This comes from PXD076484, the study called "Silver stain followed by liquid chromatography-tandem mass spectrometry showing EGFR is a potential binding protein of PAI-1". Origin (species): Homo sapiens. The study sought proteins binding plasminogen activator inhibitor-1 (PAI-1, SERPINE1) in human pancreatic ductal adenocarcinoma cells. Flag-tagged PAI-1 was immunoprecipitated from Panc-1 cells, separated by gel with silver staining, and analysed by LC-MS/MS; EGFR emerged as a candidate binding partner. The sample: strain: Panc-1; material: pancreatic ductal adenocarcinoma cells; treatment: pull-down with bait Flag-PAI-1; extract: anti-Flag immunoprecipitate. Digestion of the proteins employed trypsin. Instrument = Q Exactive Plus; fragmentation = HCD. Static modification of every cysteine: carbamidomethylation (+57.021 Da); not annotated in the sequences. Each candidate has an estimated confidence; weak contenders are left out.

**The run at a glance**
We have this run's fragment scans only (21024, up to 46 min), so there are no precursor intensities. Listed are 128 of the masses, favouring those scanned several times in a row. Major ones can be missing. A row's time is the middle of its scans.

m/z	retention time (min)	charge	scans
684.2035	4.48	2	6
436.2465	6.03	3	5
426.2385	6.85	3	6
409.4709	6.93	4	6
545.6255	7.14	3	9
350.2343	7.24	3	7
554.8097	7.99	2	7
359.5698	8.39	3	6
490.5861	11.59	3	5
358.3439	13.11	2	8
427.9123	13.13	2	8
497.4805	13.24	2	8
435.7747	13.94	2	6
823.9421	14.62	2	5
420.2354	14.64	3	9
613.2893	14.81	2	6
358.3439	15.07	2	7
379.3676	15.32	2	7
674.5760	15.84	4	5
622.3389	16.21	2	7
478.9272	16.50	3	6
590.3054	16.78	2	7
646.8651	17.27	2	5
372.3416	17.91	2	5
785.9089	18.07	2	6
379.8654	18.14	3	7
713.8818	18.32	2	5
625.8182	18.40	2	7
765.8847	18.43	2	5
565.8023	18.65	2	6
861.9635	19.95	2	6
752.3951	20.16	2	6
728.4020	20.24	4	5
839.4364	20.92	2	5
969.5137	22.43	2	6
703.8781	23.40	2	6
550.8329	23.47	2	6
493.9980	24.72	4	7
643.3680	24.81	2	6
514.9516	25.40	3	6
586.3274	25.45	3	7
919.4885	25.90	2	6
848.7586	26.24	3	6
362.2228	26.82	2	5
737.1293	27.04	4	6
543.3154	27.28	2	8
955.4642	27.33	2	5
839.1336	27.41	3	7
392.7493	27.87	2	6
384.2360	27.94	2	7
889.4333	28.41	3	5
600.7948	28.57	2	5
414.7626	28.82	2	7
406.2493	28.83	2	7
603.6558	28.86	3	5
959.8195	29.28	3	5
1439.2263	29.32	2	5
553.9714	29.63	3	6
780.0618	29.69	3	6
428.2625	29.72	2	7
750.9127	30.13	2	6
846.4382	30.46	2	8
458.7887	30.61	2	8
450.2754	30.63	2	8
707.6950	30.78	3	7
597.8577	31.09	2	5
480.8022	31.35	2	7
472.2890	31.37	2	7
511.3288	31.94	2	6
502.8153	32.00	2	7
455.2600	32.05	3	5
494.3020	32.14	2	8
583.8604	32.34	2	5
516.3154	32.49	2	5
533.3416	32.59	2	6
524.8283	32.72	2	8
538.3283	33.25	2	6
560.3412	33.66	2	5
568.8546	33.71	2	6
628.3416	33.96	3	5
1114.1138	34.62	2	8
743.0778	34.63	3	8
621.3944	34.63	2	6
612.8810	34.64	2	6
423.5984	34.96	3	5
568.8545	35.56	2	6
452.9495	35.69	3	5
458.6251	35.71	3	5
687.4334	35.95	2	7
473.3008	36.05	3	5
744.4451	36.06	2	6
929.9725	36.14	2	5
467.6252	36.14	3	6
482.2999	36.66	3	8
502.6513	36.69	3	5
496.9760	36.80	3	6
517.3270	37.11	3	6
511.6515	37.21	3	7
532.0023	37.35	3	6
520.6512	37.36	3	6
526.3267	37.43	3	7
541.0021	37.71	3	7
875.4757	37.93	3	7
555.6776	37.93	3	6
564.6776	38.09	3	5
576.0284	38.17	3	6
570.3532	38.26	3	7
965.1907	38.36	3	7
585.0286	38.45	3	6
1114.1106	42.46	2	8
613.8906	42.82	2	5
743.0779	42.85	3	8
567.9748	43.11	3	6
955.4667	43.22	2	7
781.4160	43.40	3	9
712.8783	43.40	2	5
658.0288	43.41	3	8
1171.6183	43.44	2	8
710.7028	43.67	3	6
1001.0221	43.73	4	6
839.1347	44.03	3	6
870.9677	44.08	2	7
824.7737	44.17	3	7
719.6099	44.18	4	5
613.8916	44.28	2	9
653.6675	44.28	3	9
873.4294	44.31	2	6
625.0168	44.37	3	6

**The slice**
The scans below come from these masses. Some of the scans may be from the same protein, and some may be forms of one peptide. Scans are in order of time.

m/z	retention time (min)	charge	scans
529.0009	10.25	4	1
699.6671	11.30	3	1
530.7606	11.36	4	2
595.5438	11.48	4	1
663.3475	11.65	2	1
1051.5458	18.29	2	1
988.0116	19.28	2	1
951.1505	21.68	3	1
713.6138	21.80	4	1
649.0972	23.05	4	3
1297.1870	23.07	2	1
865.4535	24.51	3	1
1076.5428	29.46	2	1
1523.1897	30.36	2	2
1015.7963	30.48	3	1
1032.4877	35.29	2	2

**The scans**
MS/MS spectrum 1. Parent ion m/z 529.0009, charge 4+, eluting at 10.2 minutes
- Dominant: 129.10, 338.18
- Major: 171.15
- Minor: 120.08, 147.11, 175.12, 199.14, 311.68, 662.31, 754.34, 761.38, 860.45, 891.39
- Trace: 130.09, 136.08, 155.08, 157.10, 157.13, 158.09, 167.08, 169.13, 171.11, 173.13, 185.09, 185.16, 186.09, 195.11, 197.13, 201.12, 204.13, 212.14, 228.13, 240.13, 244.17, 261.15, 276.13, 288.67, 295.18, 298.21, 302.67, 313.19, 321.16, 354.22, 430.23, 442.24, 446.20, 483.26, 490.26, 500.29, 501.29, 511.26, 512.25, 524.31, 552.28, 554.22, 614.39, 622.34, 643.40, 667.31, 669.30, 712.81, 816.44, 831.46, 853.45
Explained peaks:
175.12: y1 +R
338.18: y2 +Y
552.28: y4 +VD
667.31: y5 +D
754.34: y6 +S
891.39: y7 +H
446.20: y7^2+
669.30: y11^2+
712.81: y12^2+ +S
501.29: b4
158.09: y1-17
321.16: y2-17
212.14: b2-64
295.18: KPS-18 internal
313.19: KPS internal
120.08: imm F
136.08: imm Y
Likeliest peptide: M[Oxidation]KKPSTSGQNFHSDVDYR (0.99)
From: OTU domain-containing protein 4 (OTUD4, Q01804)

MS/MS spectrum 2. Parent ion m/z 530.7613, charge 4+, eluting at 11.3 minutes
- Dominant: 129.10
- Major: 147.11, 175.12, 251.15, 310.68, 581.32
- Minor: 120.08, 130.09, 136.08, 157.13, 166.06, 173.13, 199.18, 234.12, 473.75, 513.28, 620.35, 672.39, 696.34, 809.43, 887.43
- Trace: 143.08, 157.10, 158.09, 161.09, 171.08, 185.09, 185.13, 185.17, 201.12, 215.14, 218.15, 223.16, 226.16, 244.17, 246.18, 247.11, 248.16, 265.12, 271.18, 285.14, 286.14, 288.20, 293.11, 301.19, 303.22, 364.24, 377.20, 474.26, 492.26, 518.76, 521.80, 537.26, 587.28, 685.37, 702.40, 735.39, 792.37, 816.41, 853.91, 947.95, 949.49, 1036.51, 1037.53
Explained peaks:
147.11: y1 +K
244.17: y2 +P
301.19: y3 +G
620.35: y5 +YR
310.68: y5^2+
735.39: y6 +D
949.49: y8 +DV
1036.51: y9 +S
518.76: y9^2+
587.28: y10^2+ +H
853.91: y15^2+
947.95: y17^2+ +ST
226.16: b2 +KP
157.10: b3^2+ +S
129.10: y1-18
130.09: y1-17
286.14: PST internal
377.20: YRG internal
120.08: imm F
136.08: imm Y
Likeliest peptide: KPSTSGQNFHSDVDYRGPK (0.99)
From: OTU domain-containing protein 4 (OTUD4, Q01804)

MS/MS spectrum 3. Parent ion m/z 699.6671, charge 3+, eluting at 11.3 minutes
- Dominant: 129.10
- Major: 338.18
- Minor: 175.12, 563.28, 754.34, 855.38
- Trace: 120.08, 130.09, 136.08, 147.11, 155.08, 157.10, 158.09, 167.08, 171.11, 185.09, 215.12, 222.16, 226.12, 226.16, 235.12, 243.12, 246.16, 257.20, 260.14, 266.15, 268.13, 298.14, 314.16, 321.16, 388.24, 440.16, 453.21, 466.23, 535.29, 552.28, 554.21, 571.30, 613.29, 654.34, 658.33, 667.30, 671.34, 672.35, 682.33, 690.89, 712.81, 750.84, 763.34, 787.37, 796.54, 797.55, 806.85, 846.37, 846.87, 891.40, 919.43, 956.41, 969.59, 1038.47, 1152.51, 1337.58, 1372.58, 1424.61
Relative to scan 1, this peptide measures about 16.00 Da lighter. Recurring here: scan 1's y1, y2, y4, y5, y6, y7 and y12^2+.
Explained peaks:
175.12: y1 +R
338.18: y2 +Y
453.21: y3 +D
552.28: y4 +V
667.30: y5 +D
754.34: y6 +S
891.40: y7 +H
1038.47: y8 +F
1152.51: y9 +N
1337.58: y11 +GQ
1424.61: y12 +S
712.81: y12^2+
763.34: y13^2+ +T
806.85: y14^2+ +S
855.38: y15^2+ +P
919.43: y16^2+ +K
613.29: y16^3+
260.14: b2 +MK
388.24: b3 +K
158.09: y1-17
321.16: y2-17
268.13: y4-17^2+
846.37: y15-18^2+
846.87: y15-17^2+
243.12: b2-17
157.10: PS-28 internal
167.08: PS-18 internal
185.09: PS internal
226.16: KP internal
257.20: KK internal
120.08: imm F
136.08: imm Y
Likeliest peptide: MKKPSTSGQNFHSDVDYR (0.99)
From: OTU domain-containing protein 4 (OTUD4, Q01804)

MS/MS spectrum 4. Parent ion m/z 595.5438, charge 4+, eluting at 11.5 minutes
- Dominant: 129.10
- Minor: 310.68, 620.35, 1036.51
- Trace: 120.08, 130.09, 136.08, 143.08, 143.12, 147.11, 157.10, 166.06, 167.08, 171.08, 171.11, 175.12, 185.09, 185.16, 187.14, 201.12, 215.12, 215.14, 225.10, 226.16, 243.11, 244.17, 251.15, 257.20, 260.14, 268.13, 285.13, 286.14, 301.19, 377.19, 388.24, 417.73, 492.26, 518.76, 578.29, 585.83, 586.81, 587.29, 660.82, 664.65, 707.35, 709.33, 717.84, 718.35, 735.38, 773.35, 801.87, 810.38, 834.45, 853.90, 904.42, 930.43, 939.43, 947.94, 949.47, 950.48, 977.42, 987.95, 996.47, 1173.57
Compared with scan 2, this peptide measures about 259.13 Da heavier. The peaks in common include that scan's y5^2+, y6, y8, y9, y9^2+, y10^2+, y15^2+ and y17^2+.
Explained peaks:
147.11: y1 +K
244.17: y2 +P
301.19: y3 +G
620.35: y5 +YR
310.68: y5^2+
735.38: y6 +D
834.45: y7 +V
417.73: y7^2+
949.47: y8 +D
1036.51: y9 +S
518.76: y9^2+
1173.57: y10 +H
587.29: y10^2+
660.82: y11^2+ +F
717.84: y12^2+ +N
810.38: y14^2+ +GQ
853.90: y15^2+ +S
904.42: y16^2+ +T
947.94: y17^2+ +S
996.47: y18^2+ +P
664.65: y18^3+
707.35: y19^3+ +K
260.14: b2 +MK
388.24: b3 +K
129.10: y1-18
130.09: y1-17
226.16: y2-18
718.35: y6-17
709.33: y12-17^2+
801.87: y14-17^2+
939.43: y17-17^2+
987.95: y18-17^2+
243.11: b2-17
157.10: PS-28 internal
167.08: PS-18 internal
185.09: PS internal
225.10: HS internal
257.20: KK internal
268.13: PST-18 internal
285.13: FH internal
286.14: PST internal
377.19: YRG internal
120.08: imm F
136.08: imm Y
Likeliest peptide: MKKPSTSGQNFHSDVDYRGPK (0.99)
From: OTU domain-containing protein 4 (OTUD4, Q01804)

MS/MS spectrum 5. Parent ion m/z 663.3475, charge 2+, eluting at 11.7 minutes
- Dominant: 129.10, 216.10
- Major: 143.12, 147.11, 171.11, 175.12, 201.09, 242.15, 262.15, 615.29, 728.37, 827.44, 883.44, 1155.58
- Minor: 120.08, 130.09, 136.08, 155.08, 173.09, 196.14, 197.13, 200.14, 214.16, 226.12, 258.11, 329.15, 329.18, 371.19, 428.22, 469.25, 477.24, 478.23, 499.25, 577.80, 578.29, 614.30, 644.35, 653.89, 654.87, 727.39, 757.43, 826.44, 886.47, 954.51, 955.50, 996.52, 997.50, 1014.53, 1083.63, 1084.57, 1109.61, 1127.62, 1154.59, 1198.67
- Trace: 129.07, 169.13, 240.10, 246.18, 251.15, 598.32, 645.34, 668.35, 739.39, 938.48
Explained peaks:
175.12: y1 +R
262.15: y2 +S
478.23: y4 +SQ[Deamidated]
615.29: y5 +H
728.37: y6 +L
827.44: y7 +V
955.50: y8 +Q
1155.58: y10 +AE
578.29: y10^2+
171.11: b2 +AV
242.15: b3 +A
371.19: b4 +E
499.25: b5 +Q
598.32: b6 +V
938.48: y8-17
469.25: y8-18^2+
143.12: a2
214.16: a3
329.15: AEQ internal
428.22: VAEQ internal
Likeliest peptide: AVAEQVLHSQ[Deamidated]SR (0.95)
From: OTU domain-containing protein 4 (OTUD4, Q01804)

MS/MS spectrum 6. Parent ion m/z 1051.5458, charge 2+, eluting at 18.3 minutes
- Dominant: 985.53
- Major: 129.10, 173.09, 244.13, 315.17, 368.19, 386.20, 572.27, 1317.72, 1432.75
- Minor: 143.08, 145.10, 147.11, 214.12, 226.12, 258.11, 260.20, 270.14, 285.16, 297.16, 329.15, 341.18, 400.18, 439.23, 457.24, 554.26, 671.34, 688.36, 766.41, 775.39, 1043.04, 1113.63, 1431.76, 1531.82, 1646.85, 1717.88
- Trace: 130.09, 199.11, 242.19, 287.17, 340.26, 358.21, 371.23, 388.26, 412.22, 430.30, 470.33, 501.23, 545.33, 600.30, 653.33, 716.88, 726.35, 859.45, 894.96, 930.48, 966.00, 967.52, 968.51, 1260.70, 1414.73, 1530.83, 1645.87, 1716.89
Explained peaks:
147.11: y1 +K
260.20: y2 +L
388.26: y3 +Q
688.36: y6 +GNE
775.39: y7 +S
985.53: y9 +PL
1113.63: y10 +K
1260.70: y11 +F
1317.72: y12 +G
1431.76: y13 +N
1530.83: y14 +V
1645.87: y15 +D
1716.89: y16 +A
173.09: b2 +TA
244.13: b3 +A
315.17: b4 +A
386.20: b5 +A
457.24: b6 +A
572.27: b7 +D
671.34: b8 +V
1414.73: b15
129.10: y1-18
130.09: y1-17
242.19: y2-18
371.23: y3-17
967.52: y9-18
968.51: y9-17
226.12: b3-18
297.16: b4-18
368.19: b5-18
439.23: b6-18
554.26: b7-18
653.33: b8-18
145.10: a2
287.17: a4
358.21: a5
1043.04: prec-17^2+
143.08: AA internal
214.12: VN internal
258.11: EQ internal
285.16: AAAA internal
329.15: DVN internal
400.18: ADVN internal
1531.82: y14 M+1
1717.88: y16 M+1
Likeliest peptide: TAAAAADVNGFKPLSGNEQLK (0.99)
From: OTU domain-containing protein 4 (OTUD4, Q01804)

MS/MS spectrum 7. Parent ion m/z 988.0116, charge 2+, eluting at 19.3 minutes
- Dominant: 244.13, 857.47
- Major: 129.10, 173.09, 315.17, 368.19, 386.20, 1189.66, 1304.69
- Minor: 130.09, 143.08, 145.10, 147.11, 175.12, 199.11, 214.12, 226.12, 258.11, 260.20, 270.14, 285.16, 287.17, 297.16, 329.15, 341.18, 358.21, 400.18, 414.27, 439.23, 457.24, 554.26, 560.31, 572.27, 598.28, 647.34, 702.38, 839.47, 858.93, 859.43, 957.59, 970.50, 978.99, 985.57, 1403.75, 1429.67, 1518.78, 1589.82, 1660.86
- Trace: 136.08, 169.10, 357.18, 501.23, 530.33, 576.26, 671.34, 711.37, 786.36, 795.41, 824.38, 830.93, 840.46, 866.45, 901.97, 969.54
Explained peaks:
147.11: y1 +K
260.20: y2 +L
560.31: y5 +GNE
647.34: y6 +S
857.47: y8 +PL
985.57: y9 +K
1189.66: y11 +GF
1304.69: y12 +N[Deamidated]
1403.75: y13 +V
702.38: y13^2+
1518.78: y14 +D
1589.82: y15 +A
795.41: y15^2+
1660.86: y16 +A
830.93: y16^2+
866.45: y17^2+ +A
901.97: y18^2+ +A
173.09: b2 +TA
244.13: b3 +A
315.17: b4 +A
386.20: b5 +A
457.24: b6 +A
572.27: b7 +D
671.34: b8 +V
786.36: b9 +N[Deamidated]
129.10: y1-18
130.09: y1-17
839.47: y8-18
226.12: b3-18
297.16: b4-18
368.19: b5-18
439.23: b6-18
554.26: b7-18
145.10: a2
287.17: a4
358.21: a5
143.08: AA internal
214.12: AAA internal
258.11: AAD internal
285.16: AAAA internal
329.15: AAAD internal
357.18: NEL internal
598.28: PLSGNE internal
Likeliest peptide: TAAAAADVN[Deamidated]GFKPLSGNELK (0.99)
From: a variant or close relative of OTU domain-containing protein 4 (OTUD4, Q01804)

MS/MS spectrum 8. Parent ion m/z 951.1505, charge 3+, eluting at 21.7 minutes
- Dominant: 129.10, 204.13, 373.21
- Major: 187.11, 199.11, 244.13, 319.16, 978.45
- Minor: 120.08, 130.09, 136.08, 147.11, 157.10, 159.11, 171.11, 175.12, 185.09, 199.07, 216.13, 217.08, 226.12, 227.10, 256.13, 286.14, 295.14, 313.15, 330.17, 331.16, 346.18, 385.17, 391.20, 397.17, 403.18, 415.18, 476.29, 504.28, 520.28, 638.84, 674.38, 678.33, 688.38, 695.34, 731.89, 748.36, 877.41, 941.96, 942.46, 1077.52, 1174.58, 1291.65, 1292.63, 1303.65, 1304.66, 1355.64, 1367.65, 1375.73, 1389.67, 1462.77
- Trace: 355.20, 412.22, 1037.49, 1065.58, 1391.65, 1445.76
Explained peaks:
147.11: y1 +K
373.21: y3 +PE
187.11: y3^2+
520.28: y4 +F
748.36: y6 +NN
877.41: y7 +E
978.45: y8 +T
1077.52: y9 +V
1389.67: y12 +PSQ
695.34: y12^2+
1174.58: y20^2+
1304.66: y22^2+ +FI
244.13: b2 +KD
391.20: b3 +F
504.28: b4 +I
1065.58: b8
638.84: b10^2+ +PN
1375.73: b11 +V
688.38: b11^2+
1462.77: b12 +S
731.89: b12^2+
129.10: y1-18
130.09: y1-17
355.20: y3-18
226.12: b2-18
227.10: b2-17
216.13: a2
476.29: a4
157.10: SP-28 internal
185.09: SP internal
295.14: PSQ-18 internal
313.15: PSQ internal
330.17: VTE internal
412.22: PSQV internal
120.08: imm F
136.08: imm Y
Likeliest peptide: KDFIIYREPNVSPSQVTENNFPEK (0.99)
From: OTU domain-containing protein 4 (OTUD4, Q01804)

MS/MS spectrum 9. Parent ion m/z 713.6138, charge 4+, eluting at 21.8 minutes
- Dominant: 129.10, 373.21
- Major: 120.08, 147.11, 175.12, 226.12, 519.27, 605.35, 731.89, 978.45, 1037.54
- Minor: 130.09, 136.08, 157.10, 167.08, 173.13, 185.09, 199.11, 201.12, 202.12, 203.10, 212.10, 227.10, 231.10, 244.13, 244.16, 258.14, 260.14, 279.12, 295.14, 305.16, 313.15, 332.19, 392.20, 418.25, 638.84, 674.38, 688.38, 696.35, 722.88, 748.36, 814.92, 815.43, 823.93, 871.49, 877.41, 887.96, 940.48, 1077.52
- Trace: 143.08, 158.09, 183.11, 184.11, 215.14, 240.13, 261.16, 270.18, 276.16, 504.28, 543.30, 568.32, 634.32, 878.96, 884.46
The same neutral mass as scan 8, at another charge and at about the same time. The peaks in common include scan 8's b11^2+, b12^2+, y1, y3, y6, y7, y8 and y9.
Explained peaks:
147.11: y1 +K
276.16: y2 +E
373.21: y3 +P
634.32: y5 +NF
748.36: y6 +N
877.41: y7 +E
978.45: y8 +T
1077.52: y9 +V
244.13: b2 +KD
504.28: b4 +FI
638.84: b10^2+
688.38: b11^2+ +V
731.89: b12^2+ +S
823.93: b14^2+ +PS
887.96: b15^2+ +Q
129.10: y1-18
130.09: y1-17
258.14: y2-18
226.12: b2-18
227.10: b2-17
722.88: b12-18^2+
814.92: b14-18^2+
878.96: b15-18^2+
157.10: SP-28 internal
167.08: SP-18 internal
173.13: VT-28 internal
183.11: VT-18 internal
184.11: PN-28 internal
185.09: SP internal
201.12: VT internal
203.10: TE-28 internal
212.10: PN internal
231.10: TE internal
261.16: FI internal
295.14: PSQ-18 internal
313.15: PSQ internal
120.08: imm F
136.08: imm Y
815.43: b14-18^2+ M+1
Likeliest peptide: KDFIIYREPNVSPSQVTENNFPEK (0.99)
From: OTU domain-containing protein 4 (OTUD4, Q01804)

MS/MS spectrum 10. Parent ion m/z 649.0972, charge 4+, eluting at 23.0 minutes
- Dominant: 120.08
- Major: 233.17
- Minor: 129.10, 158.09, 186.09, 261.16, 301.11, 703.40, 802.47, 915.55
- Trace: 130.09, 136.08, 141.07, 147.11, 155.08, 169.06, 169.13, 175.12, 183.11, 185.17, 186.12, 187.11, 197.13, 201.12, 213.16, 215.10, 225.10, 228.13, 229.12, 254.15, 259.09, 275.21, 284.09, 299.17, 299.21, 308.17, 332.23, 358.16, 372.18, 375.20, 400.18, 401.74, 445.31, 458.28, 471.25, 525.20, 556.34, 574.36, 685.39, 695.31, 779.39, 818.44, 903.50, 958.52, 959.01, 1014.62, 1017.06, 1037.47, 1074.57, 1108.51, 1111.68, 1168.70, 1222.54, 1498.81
Explained peaks:
147.11: y1 +K
275.21: y2 +K
332.23: y3 +G
445.31: y4 +L
574.36: y5 +E
703.40: y6 +E
802.47: y7 +V
401.74: y7^2+
915.55: y8 +L
458.28: y8^2+
1014.62: y9 +V
1111.68: y10 +P
556.34: y10^2+
1168.70: y11 +G
1498.81: y14 +SEN
818.44: y15^2+ +H
903.50: y17^2+ +GI
1017.06: y19^2+ +VQ
1074.57: y20^2+ +D
261.16: b2 +FL
375.20: b3 +N
129.10: y1-18
130.09: y1-17
685.39: y6-18
958.52: y18-18^2+
959.01: y18-17^2+
233.17: a2
155.08: GP internal
158.09: NA-28 internal
169.13: PV-28 internal
185.17: VL-28 internal
186.09: NA internal
186.12: GK internal
187.11: DV-28 internal
197.13: PV internal
201.12: VE-28 internal
213.16: VL internal
215.10: DV internal
225.10: HS internal
228.13: LN internal
229.12: VE internal
254.15: GPV internal
259.09: EE internal
299.17: LNA internal
299.21: LGK internal
301.11: NAD internal
308.17: GIH internal
358.16: VEE internal
400.18: NADV internal
471.25: LVEE internal
120.08: imm F
Likeliest peptide: FLNADVQGIHSENGPVLVEELGKK (0.99)
From: OTU domain-containing protein 4 (OTUD4, Q01804)

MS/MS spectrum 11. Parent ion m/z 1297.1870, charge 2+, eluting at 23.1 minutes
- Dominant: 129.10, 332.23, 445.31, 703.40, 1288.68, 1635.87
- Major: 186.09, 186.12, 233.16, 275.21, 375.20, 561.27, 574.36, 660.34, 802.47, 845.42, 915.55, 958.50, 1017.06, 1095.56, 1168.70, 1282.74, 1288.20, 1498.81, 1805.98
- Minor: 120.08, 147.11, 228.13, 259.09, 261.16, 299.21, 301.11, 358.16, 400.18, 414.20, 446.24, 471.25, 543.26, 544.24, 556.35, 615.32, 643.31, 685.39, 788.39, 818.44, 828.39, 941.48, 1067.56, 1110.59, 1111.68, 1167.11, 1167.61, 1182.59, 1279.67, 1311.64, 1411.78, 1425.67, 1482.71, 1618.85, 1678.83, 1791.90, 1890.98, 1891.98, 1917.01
The same neutral mass as scan 10, in a different charge state and at about the same time. The peaks in common include that scan's y6, y7, y8, y10, y11, y14, y15^2+ and y19^2+.
Explained peaks:
147.11: y1 +K
275.21: y2 +K
332.23: y3 +G
445.31: y4 +L
574.36: y5 +E
703.40: y6 +E
802.47: y7 +V
915.55: y8 +L
1111.68: y10 +PV
1168.70: y11 +G
1282.74: y12 +N
1411.78: y13 +E
1498.81: y14 +S
1635.87: y15 +H
818.44: y15^2+
1805.98: y17 +GI
1017.06: y19^2+ +VQ
1167.11: y22^2+ +NAD
261.16: b2 +FL
375.20: b3 +N
446.24: b4 +A
561.27: b5 +D
660.34: b6 +V
788.39: b7 +Q
845.42: b8 +G
958.50: b9 +I
1095.56: b10 +H
1182.59: b11 +S
1311.64: b12 +E
1425.67: b13 +N
1482.71: b14 +G
1678.83: b16 +PV
1791.90: b17 +L
1890.98: b18 +V
129.10: y1-18
556.35: y5-18
685.39: y6-18
1618.85: y15-17
1917.01: y18-17
543.26: b5-18
544.24: b5-17
643.31: b6-17
828.39: b8-17
941.48: b9-17
233.16: a2
1067.56: a10
1288.68: prec-17^2+
186.09: NA internal
186.12: GK internal
228.13: LN internal
259.09: EE internal
299.21: LGK internal
301.11: NAD internal
358.16: VEE internal
400.18: NADV internal
414.20: LNAD internal
471.25: LVEE internal
120.08: imm F
1167.61: y22^2+ M+1
1891.98: b18 M+1
Likeliest peptide: FLNADVQGIHSENGPVLVEELGKK (0.99)
From: OTU domain-containing protein 4 (OTUD4, Q01804)

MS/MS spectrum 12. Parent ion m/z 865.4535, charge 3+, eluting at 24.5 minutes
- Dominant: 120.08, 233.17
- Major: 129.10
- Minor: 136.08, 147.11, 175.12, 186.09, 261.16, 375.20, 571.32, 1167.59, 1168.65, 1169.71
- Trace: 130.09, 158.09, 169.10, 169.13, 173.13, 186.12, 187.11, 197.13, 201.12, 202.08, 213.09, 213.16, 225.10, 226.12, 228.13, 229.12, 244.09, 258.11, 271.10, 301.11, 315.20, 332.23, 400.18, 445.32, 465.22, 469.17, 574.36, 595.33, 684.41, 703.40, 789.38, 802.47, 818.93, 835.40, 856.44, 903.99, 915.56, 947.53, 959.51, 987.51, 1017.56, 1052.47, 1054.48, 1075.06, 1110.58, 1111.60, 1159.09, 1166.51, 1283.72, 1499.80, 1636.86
Relative to scan 10, this peptide measures about 0.98 Da heavier. Shared peaks include scan 10's b3, y1, y3, y4, y5, y6, y7 and y8. Moved by the same mass, divided by the ion's charge: scan 10's y14 to 1499.80, y15^2+ to 818.93, y17^2+ to 903.99, y19^2+ to 1017.56, y20^2+ to 1075.06.
Explained peaks:
147.11: y1 +K
332.23: y3 +GK
445.32: y4 +L
574.36: y5 +E
703.40: y6 +E
802.47: y7 +V
915.56: y8 +L
1283.72: y12
1499.80: y14 +SE
1636.86: y15 +H
818.93: y15^2+
903.99: y17^2+ +GI
1017.56: y19^2+ +VQ
1075.06: y20^2+ +D
1110.58: y21^2+ +A
261.16: b2 +FL
375.20: b3 +N
129.10: y1-18
130.09: y1-17
315.20: y3-17
959.51: y18-17^2+
1159.09: y22-17^2+
233.17: a2
158.09: NA-28 internal
169.13: PV-28 internal
186.09: NA internal
186.12: GK internal
197.13: PV internal
201.12: VE-28 internal
213.16: VL internal
225.10: HS internal
228.13: LN internal
229.12: VE internal
301.11: NAD internal
400.18: NADV internal
469.17: HSEN[Deamidated] internal
120.08: imm F
Likeliest peptide: FLNADVQGIHSEN[Deamidated]GPVLVEELGKK (0.95)
From: OTU domain-containing protein 4 (OTUD4, Q01804)

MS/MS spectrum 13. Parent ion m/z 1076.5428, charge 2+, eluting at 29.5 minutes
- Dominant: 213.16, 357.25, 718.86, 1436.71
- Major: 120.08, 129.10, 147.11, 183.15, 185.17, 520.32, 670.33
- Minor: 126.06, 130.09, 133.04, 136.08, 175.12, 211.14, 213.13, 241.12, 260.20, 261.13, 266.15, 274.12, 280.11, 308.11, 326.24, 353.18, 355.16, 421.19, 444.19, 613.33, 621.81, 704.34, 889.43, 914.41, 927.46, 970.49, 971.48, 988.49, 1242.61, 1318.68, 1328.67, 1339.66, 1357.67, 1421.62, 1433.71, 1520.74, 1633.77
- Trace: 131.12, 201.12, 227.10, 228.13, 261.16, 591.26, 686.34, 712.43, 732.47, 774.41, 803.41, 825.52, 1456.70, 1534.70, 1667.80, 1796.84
Explained peaks:
147.11: y1 +K
260.20: y2 +I
357.25: y3 +P
520.32: y4 +Y
732.47: y6 +IV
1318.68: y11
213.16: b2 +VL
326.24: b3 +L
129.10: y1-18
130.09: y1-17
889.43: b15-18^2+
185.17: a2
421.19: LCF internal
120.08: imm F
133.04: imm C(cam)
136.08: imm Y
Likeliest peptide: VLLCFSNGNHYDIVYPIK (0.90)
From: OTU domain-containing protein 4 (OTUD4, Q01804)

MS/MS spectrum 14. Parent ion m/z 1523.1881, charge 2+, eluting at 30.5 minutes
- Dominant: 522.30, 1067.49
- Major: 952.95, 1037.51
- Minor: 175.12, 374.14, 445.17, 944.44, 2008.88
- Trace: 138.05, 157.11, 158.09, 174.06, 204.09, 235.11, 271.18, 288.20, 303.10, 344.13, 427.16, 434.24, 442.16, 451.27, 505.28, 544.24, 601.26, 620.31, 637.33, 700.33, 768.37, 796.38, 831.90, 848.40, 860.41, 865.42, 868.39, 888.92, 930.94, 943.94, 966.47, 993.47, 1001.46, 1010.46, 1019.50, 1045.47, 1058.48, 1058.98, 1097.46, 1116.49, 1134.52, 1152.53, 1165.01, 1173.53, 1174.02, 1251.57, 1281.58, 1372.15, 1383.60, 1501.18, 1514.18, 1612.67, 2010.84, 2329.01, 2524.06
Explained peaks:
175.12: y1 +R
288.20: y2 +L
451.27: y3 +Y
522.30: y4 +A
637.33: y5 +D
768.37: y6 +M
865.42: y7 +P
966.47: y8 +T
1037.51: y9 +A
1152.53: y10 +D
1281.58: y11 +E
831.90: y15^2+
860.41: y16^2+ +G
888.92: y17^2+ +G
952.95: y18^2+ +Q
1010.46: y19^2+ +D
1067.49: y21^2+ +GG
1173.53: y23^2+ +PD
1251.57: y25^2+ +GV
1372.15: y28^2+ +AAV
174.06: b1 +[Acetyl]-M
303.10: b2 +E
374.14: b3 +A
445.17: b4 +A
544.24: b5 +V
601.26: b6 +G
700.33: b7 +V
2008.88: b21
2524.06: b26
157.11: y1-18
158.09: y1-17
271.18: y2-17
434.24: y3-17
505.28: y4-17
620.31: y5-17
848.40: y7-17
1019.50: y9-18
1134.52: y10-18
943.94: y18-18^2+
944.44: y18-17^2+
1001.46: y19-18^2+
1058.48: y21-18^2+
1058.98: y21-17^2+
1116.49: y22-17^2+
2329.01: y23-17
1165.01: y23-17^2+
427.16: b4-18
1514.18: prec-18^2+
235.11: AY internal
344.13: PMD internal
442.16: PDGGD internal
1174.02: y23^2+ M+1
Likeliest peptide: [Acetyl]-MEAAVGVPDGGDQGGAGPREDATPMDAYLR (0.99)
From: OTU domain-containing protein 4 (OTUD4, Q01804)

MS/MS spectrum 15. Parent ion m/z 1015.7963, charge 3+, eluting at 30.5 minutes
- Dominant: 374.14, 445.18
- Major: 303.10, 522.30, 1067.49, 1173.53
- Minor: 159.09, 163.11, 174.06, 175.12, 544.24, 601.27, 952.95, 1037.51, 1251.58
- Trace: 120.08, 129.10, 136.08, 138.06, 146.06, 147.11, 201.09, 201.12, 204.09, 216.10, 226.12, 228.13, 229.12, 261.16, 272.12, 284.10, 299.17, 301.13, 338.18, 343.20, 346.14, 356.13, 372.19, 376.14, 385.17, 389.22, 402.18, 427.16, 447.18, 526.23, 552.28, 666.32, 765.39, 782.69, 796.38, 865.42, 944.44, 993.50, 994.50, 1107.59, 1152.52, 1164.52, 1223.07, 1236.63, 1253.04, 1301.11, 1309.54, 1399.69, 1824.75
Same neutral mass as scan 14, at another charge and at about the same time. The peaks in common include that scan's y1, y4, y7, y9, y18^2+, y21^2+, y23^2+ and y25^2+.
Explained peaks:
175.12: y1 +R
522.30: y4 +AYL
865.42: y7 +PMD
1037.51: y9 +AT
796.38: y14^2+
952.95: y18^2+
1067.49: y21^2+ +GGD
1173.53: y23^2+ +PD
1223.07: y24^2+ +V
1251.58: y25^2+ +G
1301.11: y26^2+ +V
174.06: b1 +[Acetyl]-M
303.10: b2 +E
374.14: b3 +A
445.18: b4 +A
544.24: b5 +V
601.27: b6 +G
944.44: y18-17^2+
1164.52: y23-18^2+
356.13: b3-18
427.16: b4-18
526.23: b5-18
1309.54: b14-17
146.06: a1
346.14: a3
201.09: EA internal
226.12: AGP internal
228.13: AVG internal
272.12: EAA internal
299.17: AAVG internal
385.17: DATP internal
136.08: imm Y
Likeliest peptide: [Acetyl]-MEAAVGVPDGGDQGGAGPREDATPMDAYLR (0.99)
From: OTU domain-containing protein 4 (OTUD4, Q01804)

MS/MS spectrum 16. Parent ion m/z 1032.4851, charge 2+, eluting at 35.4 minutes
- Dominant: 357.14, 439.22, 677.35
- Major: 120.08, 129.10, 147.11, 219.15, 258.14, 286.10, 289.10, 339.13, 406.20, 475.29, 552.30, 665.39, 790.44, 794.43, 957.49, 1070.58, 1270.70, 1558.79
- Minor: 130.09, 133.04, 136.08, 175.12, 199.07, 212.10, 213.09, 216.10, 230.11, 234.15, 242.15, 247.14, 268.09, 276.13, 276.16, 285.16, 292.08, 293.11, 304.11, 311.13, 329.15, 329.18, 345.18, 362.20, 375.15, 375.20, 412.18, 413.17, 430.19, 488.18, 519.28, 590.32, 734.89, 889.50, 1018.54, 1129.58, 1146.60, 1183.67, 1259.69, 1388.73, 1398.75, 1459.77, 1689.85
Explained peaks:
147.11: y1 +K
276.16: y2 +E
439.22: y3 +Y
552.30: y4 +L
665.39: y5 +L
794.43: y6 +E
957.49: y7 +Y
1070.58: y8 +L
1183.67: y9 +L
1270.70: y10 +S
1398.75: y11 +Q
1558.79: y12 +C
304.11: b3 +ESS
375.15: b4 +A
129.10: y1-18
130.09: y1-17
258.14: y2-18
199.07: b2-18
286.10: b3-18
357.14: b4-18
488.18: b5-18
216.10: QS internal
289.10: CQ internal
292.08: MC internal
293.11: YE internal
329.18: QSL internal
406.20: LYE internal
519.28: LLYE internal
133.04: imm C(cam)
136.08: imm Y
Likeliest peptide: ESSAMCQSLLYELLYEK (0.99)
From: OTU domain-containing protein 4 (OTUD4, Q01804)
Probable co-eluting peptide: VFQTEAELQEVISDLQSK/2 at m/z 1032.54, with y2 234.15, b2 247.14, y3 362.20, b3 375.20, y4 475.29, y5 590.32, y6 677.35, y7 790.44, y8 889.50, y9 1018.54, y10 1146.60, y11 1259.69, y12 1388.73, y13 1459.77

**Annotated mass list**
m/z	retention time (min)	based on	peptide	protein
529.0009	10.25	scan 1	M[Oxidation]KKPSTSGQNFHSDVDYR	OTUD4
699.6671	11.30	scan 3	MKKPSTSGQNFHSDVDYR	OTUD4
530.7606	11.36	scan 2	KPSTSGQNFHSDVDYRGPK	OTUD4
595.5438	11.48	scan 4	MKKPSTSGQNFHSDVDYRGPK	OTUD4
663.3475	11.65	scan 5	AVAEQVLHSQ[Deamidated]SR	OTUD4
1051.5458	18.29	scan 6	TAAAAADVNGFKPLSGNEQLK	OTUD4
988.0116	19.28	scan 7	TAAAAADVN[Deamidated]GFKPLSGNELK	a variant or close relative of OTUD4
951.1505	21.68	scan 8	KDFIIYREPNVSPSQVTENNFPEK	OTUD4
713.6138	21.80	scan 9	KDFIIYREPNVSPSQVTENNFPEK	OTUD4
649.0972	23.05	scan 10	FLNADVQGIHSENGPVLVEELGKK	OTUD4
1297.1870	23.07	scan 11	FLNADVQGIHSENGPVLVEELGKK	OTUD4
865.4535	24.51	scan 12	FLNADVQGIHSEN[Deamidated]GPVLVEELGKK	OTUD4
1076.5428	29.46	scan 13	VLLCFSNGNHYDIVYPIK	OTUD4
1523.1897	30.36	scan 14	[Acetyl]-MEAAVGVPDGGDQGGAGPREDATPMDAYLR	OTUD4
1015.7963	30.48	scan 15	[Acetyl]-MEAAVGVPDGGDQGGAGPREDATPMDAYLR	OTUD4
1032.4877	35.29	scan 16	ESSAMCQSLLYELLYEK	OTUD4

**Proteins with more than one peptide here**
- Scans 1, 2, 3, 4, 5, 6, 7, 8, 9, 10, 11, 12, 13, 14, 15 and 16: 11 peptides of OTU domain-containing protein 4 (OTUD4, Q01804) or of its close relatives.